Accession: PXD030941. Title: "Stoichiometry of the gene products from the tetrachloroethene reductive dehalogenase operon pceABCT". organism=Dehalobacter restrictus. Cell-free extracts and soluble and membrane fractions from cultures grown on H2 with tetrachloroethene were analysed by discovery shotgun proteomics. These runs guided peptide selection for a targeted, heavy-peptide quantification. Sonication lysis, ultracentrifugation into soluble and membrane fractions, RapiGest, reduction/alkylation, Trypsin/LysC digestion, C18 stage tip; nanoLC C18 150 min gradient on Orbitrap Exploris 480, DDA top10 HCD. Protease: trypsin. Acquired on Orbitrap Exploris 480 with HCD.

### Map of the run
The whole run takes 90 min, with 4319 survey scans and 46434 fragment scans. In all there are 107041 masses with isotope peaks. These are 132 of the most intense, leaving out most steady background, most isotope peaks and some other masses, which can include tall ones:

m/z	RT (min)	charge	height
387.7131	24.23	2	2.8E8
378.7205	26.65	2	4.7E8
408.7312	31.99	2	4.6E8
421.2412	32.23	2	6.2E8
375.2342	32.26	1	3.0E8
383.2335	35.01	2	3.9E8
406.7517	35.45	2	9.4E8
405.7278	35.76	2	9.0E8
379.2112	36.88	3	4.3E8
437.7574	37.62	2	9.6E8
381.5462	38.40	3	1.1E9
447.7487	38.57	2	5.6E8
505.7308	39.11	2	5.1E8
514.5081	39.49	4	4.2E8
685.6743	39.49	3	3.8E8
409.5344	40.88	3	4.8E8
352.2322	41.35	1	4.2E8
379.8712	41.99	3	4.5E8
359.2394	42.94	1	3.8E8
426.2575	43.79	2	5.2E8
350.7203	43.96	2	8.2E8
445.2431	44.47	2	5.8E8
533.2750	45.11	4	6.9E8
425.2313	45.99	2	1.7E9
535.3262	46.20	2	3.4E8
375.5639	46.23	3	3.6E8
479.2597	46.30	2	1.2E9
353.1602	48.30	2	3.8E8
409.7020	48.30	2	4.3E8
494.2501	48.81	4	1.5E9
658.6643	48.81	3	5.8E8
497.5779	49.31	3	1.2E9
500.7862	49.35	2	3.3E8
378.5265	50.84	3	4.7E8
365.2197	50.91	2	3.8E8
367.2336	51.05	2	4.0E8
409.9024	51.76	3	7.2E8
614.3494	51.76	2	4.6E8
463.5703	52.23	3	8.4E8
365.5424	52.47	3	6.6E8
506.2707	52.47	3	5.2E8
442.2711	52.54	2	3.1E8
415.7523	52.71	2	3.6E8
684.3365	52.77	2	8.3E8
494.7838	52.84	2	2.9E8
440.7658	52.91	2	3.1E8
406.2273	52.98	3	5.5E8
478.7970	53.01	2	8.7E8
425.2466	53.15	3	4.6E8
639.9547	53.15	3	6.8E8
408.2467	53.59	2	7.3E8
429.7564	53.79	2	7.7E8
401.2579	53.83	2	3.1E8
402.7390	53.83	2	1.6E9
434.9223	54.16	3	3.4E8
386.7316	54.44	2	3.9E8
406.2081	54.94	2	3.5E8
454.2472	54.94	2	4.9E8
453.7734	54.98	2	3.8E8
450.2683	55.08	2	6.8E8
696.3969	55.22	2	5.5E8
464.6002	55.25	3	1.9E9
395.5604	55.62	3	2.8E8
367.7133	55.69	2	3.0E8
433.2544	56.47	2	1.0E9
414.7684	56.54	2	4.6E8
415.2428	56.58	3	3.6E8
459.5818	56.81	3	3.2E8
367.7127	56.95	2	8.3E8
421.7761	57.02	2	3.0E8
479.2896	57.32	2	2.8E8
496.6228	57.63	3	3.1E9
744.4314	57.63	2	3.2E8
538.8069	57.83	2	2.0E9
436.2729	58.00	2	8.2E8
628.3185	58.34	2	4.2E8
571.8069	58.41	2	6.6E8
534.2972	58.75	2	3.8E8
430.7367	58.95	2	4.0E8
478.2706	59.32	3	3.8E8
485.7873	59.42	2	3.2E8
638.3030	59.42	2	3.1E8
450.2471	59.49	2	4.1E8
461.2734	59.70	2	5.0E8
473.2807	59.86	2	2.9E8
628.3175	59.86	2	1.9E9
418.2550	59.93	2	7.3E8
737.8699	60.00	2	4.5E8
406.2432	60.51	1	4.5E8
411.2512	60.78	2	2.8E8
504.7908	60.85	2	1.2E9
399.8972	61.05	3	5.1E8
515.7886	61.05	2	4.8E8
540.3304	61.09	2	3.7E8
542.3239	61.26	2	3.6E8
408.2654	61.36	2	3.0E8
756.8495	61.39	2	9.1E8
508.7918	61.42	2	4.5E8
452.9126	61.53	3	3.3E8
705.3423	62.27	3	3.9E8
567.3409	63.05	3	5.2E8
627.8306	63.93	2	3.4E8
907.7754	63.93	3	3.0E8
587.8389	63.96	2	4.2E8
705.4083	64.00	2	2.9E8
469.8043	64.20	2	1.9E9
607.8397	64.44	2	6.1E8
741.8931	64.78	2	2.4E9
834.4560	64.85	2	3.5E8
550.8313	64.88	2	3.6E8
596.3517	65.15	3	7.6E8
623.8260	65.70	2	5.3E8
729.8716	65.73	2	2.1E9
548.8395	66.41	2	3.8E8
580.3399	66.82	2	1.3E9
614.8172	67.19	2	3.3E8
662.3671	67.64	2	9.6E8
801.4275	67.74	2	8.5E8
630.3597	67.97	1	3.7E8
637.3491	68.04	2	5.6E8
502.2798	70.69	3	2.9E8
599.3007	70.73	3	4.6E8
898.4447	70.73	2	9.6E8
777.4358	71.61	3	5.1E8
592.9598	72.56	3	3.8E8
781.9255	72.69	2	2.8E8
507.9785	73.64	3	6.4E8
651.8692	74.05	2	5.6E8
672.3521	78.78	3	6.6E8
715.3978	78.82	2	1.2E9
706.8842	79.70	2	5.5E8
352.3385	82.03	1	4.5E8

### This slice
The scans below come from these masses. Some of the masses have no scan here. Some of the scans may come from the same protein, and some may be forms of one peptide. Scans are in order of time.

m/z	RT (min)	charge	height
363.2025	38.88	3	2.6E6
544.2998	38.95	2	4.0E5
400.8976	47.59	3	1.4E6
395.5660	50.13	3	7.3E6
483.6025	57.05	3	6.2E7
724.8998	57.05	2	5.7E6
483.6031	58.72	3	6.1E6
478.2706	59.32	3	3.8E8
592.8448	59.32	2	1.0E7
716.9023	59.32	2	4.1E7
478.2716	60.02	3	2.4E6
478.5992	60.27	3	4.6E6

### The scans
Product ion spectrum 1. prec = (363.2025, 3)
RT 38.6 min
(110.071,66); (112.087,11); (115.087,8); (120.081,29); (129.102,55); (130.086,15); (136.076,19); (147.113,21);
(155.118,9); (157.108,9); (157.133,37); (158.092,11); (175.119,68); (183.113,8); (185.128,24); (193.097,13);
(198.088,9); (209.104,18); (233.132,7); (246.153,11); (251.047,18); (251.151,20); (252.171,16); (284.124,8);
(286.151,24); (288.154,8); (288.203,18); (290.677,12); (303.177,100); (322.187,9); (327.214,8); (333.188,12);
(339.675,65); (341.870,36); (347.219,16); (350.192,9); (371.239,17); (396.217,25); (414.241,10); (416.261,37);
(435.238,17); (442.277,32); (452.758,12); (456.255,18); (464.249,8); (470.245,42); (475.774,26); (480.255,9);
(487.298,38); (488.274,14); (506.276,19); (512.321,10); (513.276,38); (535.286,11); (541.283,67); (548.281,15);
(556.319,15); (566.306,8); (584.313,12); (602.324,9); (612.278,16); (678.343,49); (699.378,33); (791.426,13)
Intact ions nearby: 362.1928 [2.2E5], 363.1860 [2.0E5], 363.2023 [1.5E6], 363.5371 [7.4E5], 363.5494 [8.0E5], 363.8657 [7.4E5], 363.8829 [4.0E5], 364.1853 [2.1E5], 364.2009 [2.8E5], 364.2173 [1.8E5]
Labelled peaks: 112.087 [immonium R-NH3], 157.108 [y1-H2O], 158.092 [y1-NH3], 175.119 [y1], 233.132 [a2], 284.124 [PDA internal], 286.151 [y2-NH3], 303.177 [y2], 341.870 [precursor-CH4SO³⁺], 350.192 [y6²⁺], 414.241 [y7²⁺], 416.261 [y3], 487.298 [y4], 584.313 [y5-H2O], 602.324 [y5], 699.378 [y6]
Assignment: M(+15.99)LKPDAIQR
How sure: 99%
Source protein: Nucleoside diphosphate kinase (ndk, A0A857DFB3)

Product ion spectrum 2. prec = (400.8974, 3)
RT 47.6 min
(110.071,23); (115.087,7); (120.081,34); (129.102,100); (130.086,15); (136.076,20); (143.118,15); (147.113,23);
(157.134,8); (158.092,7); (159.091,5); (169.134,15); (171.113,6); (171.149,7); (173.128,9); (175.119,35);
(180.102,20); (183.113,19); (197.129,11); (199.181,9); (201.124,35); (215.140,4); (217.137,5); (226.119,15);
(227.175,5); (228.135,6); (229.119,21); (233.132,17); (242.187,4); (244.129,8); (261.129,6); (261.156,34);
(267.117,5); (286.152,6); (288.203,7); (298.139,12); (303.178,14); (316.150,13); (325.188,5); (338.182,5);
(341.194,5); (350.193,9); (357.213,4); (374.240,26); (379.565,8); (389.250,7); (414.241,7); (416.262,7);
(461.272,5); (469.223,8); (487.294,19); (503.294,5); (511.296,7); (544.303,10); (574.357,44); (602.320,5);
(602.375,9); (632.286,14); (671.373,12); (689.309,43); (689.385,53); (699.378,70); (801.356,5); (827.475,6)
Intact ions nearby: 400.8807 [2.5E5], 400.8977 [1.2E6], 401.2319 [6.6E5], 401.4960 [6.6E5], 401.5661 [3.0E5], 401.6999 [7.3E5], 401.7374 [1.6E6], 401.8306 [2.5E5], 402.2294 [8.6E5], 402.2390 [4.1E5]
Relative to scan 1, this peptide measures about 113.08 Da heavier. Recurring here: scan 1's y1, y2, y3, y4, y5, y6, y6²⁺ and y7²⁺.
Labelled peaks: 158.092 [y1-NH3], 175.119 [y1], 197.129 [b2-CH4SO], 233.132 [a2], 261.129 [b2], 286.152 [y2-NH3], 303.178 [y2], 350.193 [y6²⁺], 379.565 [precursor-CH4SO³⁺], 414.241 [y7²⁺], 416.262 [y3], 487.294 [y4], 544.303 [y9²⁺], 602.320 [y5], 699.378 [y6], 827.475 [y7]
Assignment: LM(+15.99)LKPDAIQR
How sure: 99%
Source protein: Nucleoside diphosphate kinase (ndk, A0A857DFB3)

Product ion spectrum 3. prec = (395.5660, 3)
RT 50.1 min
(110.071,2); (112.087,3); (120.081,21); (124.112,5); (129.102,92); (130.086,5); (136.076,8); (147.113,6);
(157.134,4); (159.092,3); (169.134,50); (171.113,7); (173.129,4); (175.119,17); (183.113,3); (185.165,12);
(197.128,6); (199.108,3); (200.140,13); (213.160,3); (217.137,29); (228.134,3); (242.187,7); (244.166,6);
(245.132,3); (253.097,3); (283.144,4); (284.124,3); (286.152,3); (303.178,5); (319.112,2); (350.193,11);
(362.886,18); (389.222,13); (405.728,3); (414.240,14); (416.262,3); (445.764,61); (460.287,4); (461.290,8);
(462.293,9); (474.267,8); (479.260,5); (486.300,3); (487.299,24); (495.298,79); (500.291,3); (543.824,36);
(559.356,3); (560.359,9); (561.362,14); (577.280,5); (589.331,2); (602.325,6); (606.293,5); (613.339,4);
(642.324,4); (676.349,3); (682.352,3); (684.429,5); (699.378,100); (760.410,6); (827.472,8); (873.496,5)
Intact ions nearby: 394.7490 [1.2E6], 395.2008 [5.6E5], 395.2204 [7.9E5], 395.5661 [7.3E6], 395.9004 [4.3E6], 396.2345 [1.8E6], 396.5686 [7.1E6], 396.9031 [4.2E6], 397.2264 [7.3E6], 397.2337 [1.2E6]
Against scan 2, this peptide measures about 15.99 Da lighter. The peaks in common include that scan's y2, y3, y4, y5, y6, y6²⁺, y7 and y7²⁺. Moved by the same mass: that scan's b2 to 245.132.
Labelled peaks: 112.087 [immonium R-NH3], 175.119 [y1], 217.137 [a2], 245.132 [b2], 284.124 [PDA internal], 286.152 [y2-NH3], 303.178 [y2], 350.193 [y6²⁺], 405.728 [y7-NH3²⁺], 414.240 [y7²⁺], 416.262 [y3], 487.299 [y4], 602.325 [y5], 682.352 [y6-NH3], 699.378 [y6], 827.472 [y7]
Assignment: LMLKPDAIQR
How sure: 99%
Source protein: Nucleoside diphosphate kinase (ndk, A0A857DFB3)

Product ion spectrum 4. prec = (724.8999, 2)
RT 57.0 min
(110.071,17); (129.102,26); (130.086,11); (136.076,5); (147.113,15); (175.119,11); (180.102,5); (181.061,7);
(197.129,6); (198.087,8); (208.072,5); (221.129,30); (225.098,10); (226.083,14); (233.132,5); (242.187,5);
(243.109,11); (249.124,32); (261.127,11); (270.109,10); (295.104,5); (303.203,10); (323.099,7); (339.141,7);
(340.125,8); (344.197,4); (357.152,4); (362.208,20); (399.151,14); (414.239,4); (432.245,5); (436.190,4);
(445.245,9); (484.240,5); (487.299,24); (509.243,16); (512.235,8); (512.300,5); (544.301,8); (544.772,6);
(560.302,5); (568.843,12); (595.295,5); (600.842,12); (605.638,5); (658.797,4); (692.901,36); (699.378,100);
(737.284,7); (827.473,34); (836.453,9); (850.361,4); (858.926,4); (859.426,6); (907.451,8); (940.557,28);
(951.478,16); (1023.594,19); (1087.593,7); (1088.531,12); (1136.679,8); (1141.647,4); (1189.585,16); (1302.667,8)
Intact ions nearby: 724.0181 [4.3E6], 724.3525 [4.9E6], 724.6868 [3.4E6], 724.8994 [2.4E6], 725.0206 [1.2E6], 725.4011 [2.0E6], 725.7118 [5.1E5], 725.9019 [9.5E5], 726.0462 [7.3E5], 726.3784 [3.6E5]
Relative to scan 2, this peptide measures about 248.11 Da heavier. Recurring here: that scan's y1, y4, y6, y7, y7²⁺ and y9²⁺. Shifted by that mass: scan 2's b2 to 509.243 (b4 here).
Labelled peaks: 175.119 [y1], 221.129 [a2], 233.132 [LM(+15.99)-CO internal], 242.187 [LK internal], 249.124 [b2], 261.127 [LM(+15.99) internal], 344.197 [b3-H2O], 362.208 [b3], 414.239 [y7²⁺], 445.245 [b4-CH4SO], 487.299 [y4], 509.243 [b4], 512.300 [y9-CH4SO²⁺], 544.301 [y9²⁺], 568.843 [y10-CH4SO²⁺], 600.842 [y10²⁺], 692.901 [precursor-CH4SO²⁺], 699.378 [y6], 827.473 [y7], 940.557 [y8], 1023.594 [y9-CH4SO], 1087.593 [y9], 1136.679 [y10-CH4SO]
Assignment: TFLM(+15.99)LKPDAIQR
How sure: 99%
Source protein: Nucleoside diphosphate kinase (ndk, A0A857DFB3)

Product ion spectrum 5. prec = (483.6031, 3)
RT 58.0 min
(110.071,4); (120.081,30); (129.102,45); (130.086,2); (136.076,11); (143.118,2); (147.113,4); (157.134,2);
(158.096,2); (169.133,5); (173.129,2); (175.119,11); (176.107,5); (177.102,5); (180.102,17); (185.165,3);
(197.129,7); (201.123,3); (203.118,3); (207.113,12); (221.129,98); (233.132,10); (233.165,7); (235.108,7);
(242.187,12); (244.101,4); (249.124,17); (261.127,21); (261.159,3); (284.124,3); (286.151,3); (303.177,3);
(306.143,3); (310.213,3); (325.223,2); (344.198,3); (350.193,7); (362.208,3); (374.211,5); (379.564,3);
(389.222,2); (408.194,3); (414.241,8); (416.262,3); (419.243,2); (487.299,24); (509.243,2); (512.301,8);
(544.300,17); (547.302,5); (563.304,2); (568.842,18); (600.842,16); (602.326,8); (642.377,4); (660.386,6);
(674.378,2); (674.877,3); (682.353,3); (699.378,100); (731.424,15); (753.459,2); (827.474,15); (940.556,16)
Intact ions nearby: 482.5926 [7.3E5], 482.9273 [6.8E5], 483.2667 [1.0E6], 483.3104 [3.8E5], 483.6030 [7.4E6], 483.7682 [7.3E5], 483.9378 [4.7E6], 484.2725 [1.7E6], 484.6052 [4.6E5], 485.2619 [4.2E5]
Same neutral mass as scan 4, at another charge. The peaks in common include that scan's y1, y4, y6, y7, y7²⁺, y8, y9²⁺ and y10²⁺.
Labelled peaks: 120.081 [immonium F], 175.119 [y1], 221.129 [a2], 233.132 [LM(+15.99)-CO internal], 233.165 [FL-CO internal], 242.187 [LK internal], 249.124 [b2], 261.127 [LM(+15.99) internal], 261.159 [FL internal], 284.124 [PDA internal], 286.151 [y2-NH3], 303.177 [y2], 344.198 [b3-H2O], 350.193 [y6²⁺], 362.208 [b3], 374.211 [LM(+15.99)L internal], 389.222 [M(+15.99)LK internal], 408.194 [FLM(+15.99) internal], 414.241 [y7²⁺], 416.262 [y3], 487.299 [y4], 509.243 [b4], 512.301 [y9-CH4SO²⁺], 544.300 [y9²⁺], 568.842 [y10-CH4SO²⁺], 600.842 [y10²⁺], 602.326 [y5], 642.377 [y11-CH4SO²⁺], 674.378 [y11²⁺], 674.877 [y11²⁺ iso1], 682.353 [y6-NH3], 699.378 [y6], 827.474 [y7], 940.556 [y8]
Assignment: TFLM(+15.99)LKPDAIQR
How sure: 99%
Source protein: Nucleoside diphosphate kinase (ndk, A0A857DFB3)
Likely co-fragmented peptide: AYALQLMR (2+, m/z 483.27): 235.108 [b2], 306.143 [b3], 419.243 [y3], 547.302 [y4], 660.386 [y5], 731.424 [y6]

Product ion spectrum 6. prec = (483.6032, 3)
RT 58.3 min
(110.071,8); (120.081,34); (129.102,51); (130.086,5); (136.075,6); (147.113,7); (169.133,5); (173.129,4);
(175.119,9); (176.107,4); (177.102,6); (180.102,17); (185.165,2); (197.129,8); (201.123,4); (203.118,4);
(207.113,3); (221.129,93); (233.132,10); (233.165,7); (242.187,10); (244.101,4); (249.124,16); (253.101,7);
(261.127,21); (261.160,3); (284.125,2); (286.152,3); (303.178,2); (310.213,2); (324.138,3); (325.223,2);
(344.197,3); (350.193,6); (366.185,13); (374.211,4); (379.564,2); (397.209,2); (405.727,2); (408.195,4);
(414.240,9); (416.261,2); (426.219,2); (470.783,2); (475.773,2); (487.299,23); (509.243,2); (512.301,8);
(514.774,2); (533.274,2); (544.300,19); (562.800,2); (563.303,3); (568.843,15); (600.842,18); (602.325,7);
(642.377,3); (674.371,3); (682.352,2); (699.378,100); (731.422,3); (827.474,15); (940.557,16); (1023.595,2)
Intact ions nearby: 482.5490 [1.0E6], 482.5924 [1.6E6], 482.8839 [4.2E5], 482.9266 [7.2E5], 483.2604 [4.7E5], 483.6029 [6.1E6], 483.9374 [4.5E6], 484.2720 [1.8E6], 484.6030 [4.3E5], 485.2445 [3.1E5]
The same precursor as scan 5 and at about the same time. The peaks in common include that scan's y6, y6²⁺, y7, y7²⁺, y8, y9²⁺, y10²⁺ and y11²⁺.
Labelled peaks: 120.081 [immonium F], 175.119 [y1], 221.129 [a2], 233.132 [LM(+15.99)-CO internal], 233.165 [FL-CO internal], 242.187 [LK internal], 249.124 [b2], 261.127 [LM(+15.99) internal], 261.160 [FL internal], 284.125 [PDA internal], 286.152 [y2-NH3], 303.178 [y2], 344.197 [b3-H2O], 350.193 [y6²⁺], 374.211 [LM(+15.99)L internal], 397.209 [PDAI internal], 405.727 [y7-NH3²⁺], 408.195 [FLM(+15.99) internal], 414.240 [y7²⁺], 416.261 [y3], 470.783 [y8²⁺], 487.299 [y4], 509.243 [b4], 512.301 [y9-CH4SO²⁺], 544.300 [y9²⁺], 568.843 [y10-CH4SO²⁺], 600.842 [y10²⁺], 602.325 [y5], 642.377 [y11-CH4SO²⁺], 674.371 [y11²⁺], 682.352 [y6-NH3], 699.378 [y6], 827.474 [y7], 940.557 [y8], 1023.595 [y9-CH4SO]
Assignment: TFLM(+15.99)LKPDAIQR
How sure: 99%
Source protein: Nucleoside diphosphate kinase (ndk, A0A857DFB3)

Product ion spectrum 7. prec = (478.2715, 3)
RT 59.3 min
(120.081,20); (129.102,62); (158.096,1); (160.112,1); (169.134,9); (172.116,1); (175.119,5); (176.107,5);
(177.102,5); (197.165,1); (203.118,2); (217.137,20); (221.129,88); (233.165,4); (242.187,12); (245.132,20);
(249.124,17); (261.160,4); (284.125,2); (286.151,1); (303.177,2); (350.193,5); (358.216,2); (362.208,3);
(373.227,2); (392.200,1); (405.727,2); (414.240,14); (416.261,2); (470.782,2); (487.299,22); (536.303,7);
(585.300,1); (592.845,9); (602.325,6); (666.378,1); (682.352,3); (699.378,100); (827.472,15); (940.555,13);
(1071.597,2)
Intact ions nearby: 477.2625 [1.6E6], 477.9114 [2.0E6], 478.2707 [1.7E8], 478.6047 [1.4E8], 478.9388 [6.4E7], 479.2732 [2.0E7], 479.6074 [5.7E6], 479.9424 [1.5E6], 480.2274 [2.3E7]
Compared with scan 4, this peptide measures about 15.99 Da lighter. The peaks in common include scan 4's b2, b3, y1, y4, y6, y7, y7²⁺ and y8. Shifted by that mass, divided by the ion's charge: scan 4's y9 to 1071.597, y9²⁺ to 536.303, y10²⁺ to 592.845.
Labelled peaks: 120.081 [immonium F], 175.119 [y1], 217.137 [LM-CO internal], 221.129 [a2], 233.165 [FL-CO internal], 242.187 [LK internal], 245.132 [LM internal], 249.124 [b2], 261.160 [FL internal], 284.125 [PDA internal], 286.151 [y2-NH3], 303.177 [y2], 350.193 [y6²⁺], 358.216 [LML internal], 362.208 [b3], 373.227 [MLK internal], 392.200 [FLM internal], 405.727 [y7-NH3²⁺], 414.240 [y7²⁺], 416.261 [y3], 470.782 [y8²⁺], 487.299 [y4], 536.303 [y9²⁺], 585.300 [y5-NH3], 592.845 [y10²⁺], 602.325 [y5], 666.378 [y11²⁺], 682.352 [y6-NH3], 699.378 [y6], 827.472 [y7], 940.555 [y8], 1071.597 [y9]
Assignment: TFLMLKPDAIQR
How sure: 99%
Source protein: Nucleoside diphosphate kinase (ndk, A0A857DFB3)

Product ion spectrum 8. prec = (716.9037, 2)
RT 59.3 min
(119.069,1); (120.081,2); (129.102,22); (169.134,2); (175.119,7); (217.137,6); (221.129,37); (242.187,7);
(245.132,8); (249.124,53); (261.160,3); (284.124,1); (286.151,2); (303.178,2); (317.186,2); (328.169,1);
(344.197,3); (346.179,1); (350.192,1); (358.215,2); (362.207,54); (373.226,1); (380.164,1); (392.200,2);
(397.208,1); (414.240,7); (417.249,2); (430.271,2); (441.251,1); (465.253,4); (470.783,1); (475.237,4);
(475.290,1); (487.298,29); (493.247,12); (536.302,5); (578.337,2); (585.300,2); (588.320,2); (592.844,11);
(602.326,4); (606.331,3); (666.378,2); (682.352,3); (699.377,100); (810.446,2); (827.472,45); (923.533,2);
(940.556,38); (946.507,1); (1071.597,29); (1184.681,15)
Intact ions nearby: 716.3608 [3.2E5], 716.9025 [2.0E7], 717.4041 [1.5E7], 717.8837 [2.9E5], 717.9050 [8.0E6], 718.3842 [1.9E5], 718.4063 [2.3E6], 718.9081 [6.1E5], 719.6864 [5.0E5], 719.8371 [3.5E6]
Same neutral mass as scan 7, in a different charge state and at about the same time. Recurring here: scan 7's y7, y7²⁺, y8, y8²⁺, y9, y9²⁺, y10²⁺ and y11²⁺.
Labelled peaks: 120.081 [immonium F], 175.119 [y1], 217.137 [LM-CO internal], 221.129 [a2], 242.187 [LK internal], 245.132 [LM internal], 249.124 [b2], 261.160 [FL internal], 284.124 [PDA internal], 286.151 [y2-NH3], 303.178 [y2], 344.197 [b3-H2O], 350.192 [y6²⁺], 358.215 [LML internal], 362.207 [b3], 373.226 [MLK internal], 392.200 [FLM internal], 397.208 [PDAI internal], 414.240 [y7²⁺], 465.253 [a4], 470.783 [y8²⁺], 475.237 [b4-H2O], 487.298 [y4], 493.247 [b4], 536.302 [y9²⁺], 578.337 [a5], 585.300 [y5-NH3], 588.320 [b5-H2O], 592.844 [y10²⁺], 602.326 [y5], 606.331 [b5], 666.378 [y11²⁺], 682.352 [y6-NH3], 699.377 [y6], 810.446 [y7-NH3], 827.472 [y7], 923.533 [y8-NH3], 940.556 [y8], 946.507 [b8], 1071.597 [y9], 1184.681 [y10]
Assignment: TFLMLKPDAIQR
How sure: 99%
Source protein: Nucleoside diphosphate kinase (ndk, A0A857DFB3)

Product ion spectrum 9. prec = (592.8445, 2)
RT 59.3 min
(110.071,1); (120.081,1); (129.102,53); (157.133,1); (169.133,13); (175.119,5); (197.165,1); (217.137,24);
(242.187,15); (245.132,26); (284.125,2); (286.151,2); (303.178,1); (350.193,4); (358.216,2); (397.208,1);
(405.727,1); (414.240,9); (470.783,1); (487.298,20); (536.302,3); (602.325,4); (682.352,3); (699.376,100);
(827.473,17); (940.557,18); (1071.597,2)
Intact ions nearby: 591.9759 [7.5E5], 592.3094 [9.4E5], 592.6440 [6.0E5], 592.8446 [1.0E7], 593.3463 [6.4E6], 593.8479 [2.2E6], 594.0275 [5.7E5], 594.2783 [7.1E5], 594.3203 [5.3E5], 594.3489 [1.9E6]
The same neutral mass as scan 3, at another charge, but 9 min later. Shared peaks include scan 3's y1, y2, y4, y5, y6, y6²⁺, y7 and y7²⁺.
Labelled peaks: 175.119 [y1], 217.137 [a2], 242.187 [LK internal], 245.132 [b2], 284.125 [PDA internal], 286.151 [y2-NH3], 303.178 [y2], 350.193 [y6²⁺], 358.216 [b3], 397.208 [PDAI internal], 405.727 [y7-NH3²⁺], 414.240 [y7²⁺], 470.783 [y8²⁺], 487.298 [y4], 536.302 [y9²⁺], 602.325 [y5], 682.352 [y6-NH3], 699.376 [y6], 827.473 [y7], 940.557 [y8], 1071.597 [y9]
Assignment: LMLKPDAIQR
How sure: 99%
Source protein: Nucleoside diphosphate kinase (ndk, A0A857DFB3)

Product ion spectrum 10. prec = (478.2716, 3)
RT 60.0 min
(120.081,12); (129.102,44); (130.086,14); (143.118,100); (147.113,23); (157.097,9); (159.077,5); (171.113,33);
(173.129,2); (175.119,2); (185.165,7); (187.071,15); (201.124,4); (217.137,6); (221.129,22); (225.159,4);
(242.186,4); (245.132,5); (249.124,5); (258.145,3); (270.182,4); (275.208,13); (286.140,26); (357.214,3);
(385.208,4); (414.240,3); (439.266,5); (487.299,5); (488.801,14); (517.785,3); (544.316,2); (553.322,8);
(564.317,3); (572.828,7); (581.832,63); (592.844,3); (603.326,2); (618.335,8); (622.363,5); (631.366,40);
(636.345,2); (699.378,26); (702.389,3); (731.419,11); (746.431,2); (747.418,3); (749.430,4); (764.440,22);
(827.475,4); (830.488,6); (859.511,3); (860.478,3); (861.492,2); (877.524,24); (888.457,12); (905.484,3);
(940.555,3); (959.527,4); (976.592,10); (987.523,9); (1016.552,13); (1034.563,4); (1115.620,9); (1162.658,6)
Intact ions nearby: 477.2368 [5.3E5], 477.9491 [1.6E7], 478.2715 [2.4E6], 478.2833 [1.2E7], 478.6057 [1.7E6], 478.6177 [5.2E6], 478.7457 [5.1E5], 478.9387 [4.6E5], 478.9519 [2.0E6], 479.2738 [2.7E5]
The same neutral mass as scan 8, at another charge. Recurring here: scan 8's b2, y1, y4, y6, y7, y7²⁺, y8 and y10²⁺.
Labelled peaks: 120.081 [immonium F], 175.119 [y1], 221.129 [a2], 249.124 [b2], 414.240 [y7²⁺], 487.299 [y4], 592.844 [y10²⁺], 699.378 [y6], 827.475 [y7], 940.555 [y8]
Assignment: TFLMLKPDAIQR
How sure: 90%
Source protein: Nucleoside diphosphate kinase (ndk, A0A857DFB3)
Likely co-fragmented peptide: GLVGEVIGRFEKK (3+, m/z 477.95): 147.113 [y1], 171.113 [b2], 270.182 [b3], 275.208 [y2], 764.440 [y6], 877.524 [y7], 976.592 [y8], 1162.658 [y10]

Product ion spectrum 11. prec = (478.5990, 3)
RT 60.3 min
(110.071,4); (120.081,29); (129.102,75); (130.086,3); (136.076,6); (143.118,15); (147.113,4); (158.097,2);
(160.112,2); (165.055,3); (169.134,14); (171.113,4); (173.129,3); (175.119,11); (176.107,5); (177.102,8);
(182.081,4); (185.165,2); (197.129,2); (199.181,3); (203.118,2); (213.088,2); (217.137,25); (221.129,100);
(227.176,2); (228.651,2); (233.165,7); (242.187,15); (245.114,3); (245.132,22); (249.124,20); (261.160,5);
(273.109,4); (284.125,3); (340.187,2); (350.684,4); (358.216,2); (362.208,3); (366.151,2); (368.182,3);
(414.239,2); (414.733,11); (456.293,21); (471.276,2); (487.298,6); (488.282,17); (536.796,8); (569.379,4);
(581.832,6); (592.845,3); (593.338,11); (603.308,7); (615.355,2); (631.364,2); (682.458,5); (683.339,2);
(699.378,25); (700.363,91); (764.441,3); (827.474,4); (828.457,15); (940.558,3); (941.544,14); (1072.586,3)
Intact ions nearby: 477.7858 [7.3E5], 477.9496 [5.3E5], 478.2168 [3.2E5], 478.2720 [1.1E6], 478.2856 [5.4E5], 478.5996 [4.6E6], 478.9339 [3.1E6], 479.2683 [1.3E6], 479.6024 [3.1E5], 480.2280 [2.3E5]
Against scan 10, the neutral mass is about 0.98 Da heavier. Shared peaks include that scan's b2 and y1. Shifted by that mass, divided by the ion's charge: scan 10's y4 to 488.282, y6 to 700.363, y7 to 828.457, y7²⁺ to 414.733, y8 to 941.544.
Labelled peaks: 120.081 [immonium F], 175.119 [y1], 213.088 [PD internal], 217.137 [LM-CO internal], 221.129 [a2], 233.165 [FL-CO internal], 242.187 [LK internal], 245.132 [LM internal], 249.124 [b2], 261.160 [FL internal], 284.125 [PDA internal], 350.684 [y6²⁺], 358.216 [LML internal], 362.208 [b3], 414.733 [y7²⁺], 471.276 [y8²⁺], 488.282 [y4], 536.796 [y9²⁺], 593.338 [y10²⁺], 603.308 [y5], 683.339 [y6-NH3], 700.363 [y6], 828.457 [y7], 941.544 [y8], 1072.586 [y9]
Assignment: TFLMLKPDAIQ(+0.98)R
How sure: 95%
Source protein: Nucleoside diphosphate kinase (ndk, A0A857DFB3)

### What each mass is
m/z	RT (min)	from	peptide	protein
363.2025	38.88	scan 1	M(+15.99)LKPDAIQR	ndk
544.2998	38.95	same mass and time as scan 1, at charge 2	M(+15.99)LKPDAIQR	ndk
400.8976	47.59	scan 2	LM(+15.99)LKPDAIQR	ndk
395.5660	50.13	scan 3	LMLKPDAIQR	ndk
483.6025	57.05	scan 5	TFLM(+15.99)LKPDAIQR	ndk
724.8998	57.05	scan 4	TFLM(+15.99)LKPDAIQR	ndk
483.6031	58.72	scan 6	TFLM(+15.99)LKPDAIQR	ndk
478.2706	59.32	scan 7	TFLMLKPDAIQR	ndk
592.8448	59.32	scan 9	LMLKPDAIQR	ndk
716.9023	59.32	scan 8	TFLMLKPDAIQR	ndk
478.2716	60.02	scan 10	TFLMLKPDAIQR	ndk
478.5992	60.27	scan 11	TFLMLKPDAIQ(+0.98)R	ndk

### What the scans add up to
- Scans 1, 2, 3, 4, 5, 6, 7, 8, 9, 10 and 11: 3 peptides of Nucleoside diphosphate kinase (ndk, A0A857DFB3). These scans cover residues 4-15 of its 149 residues.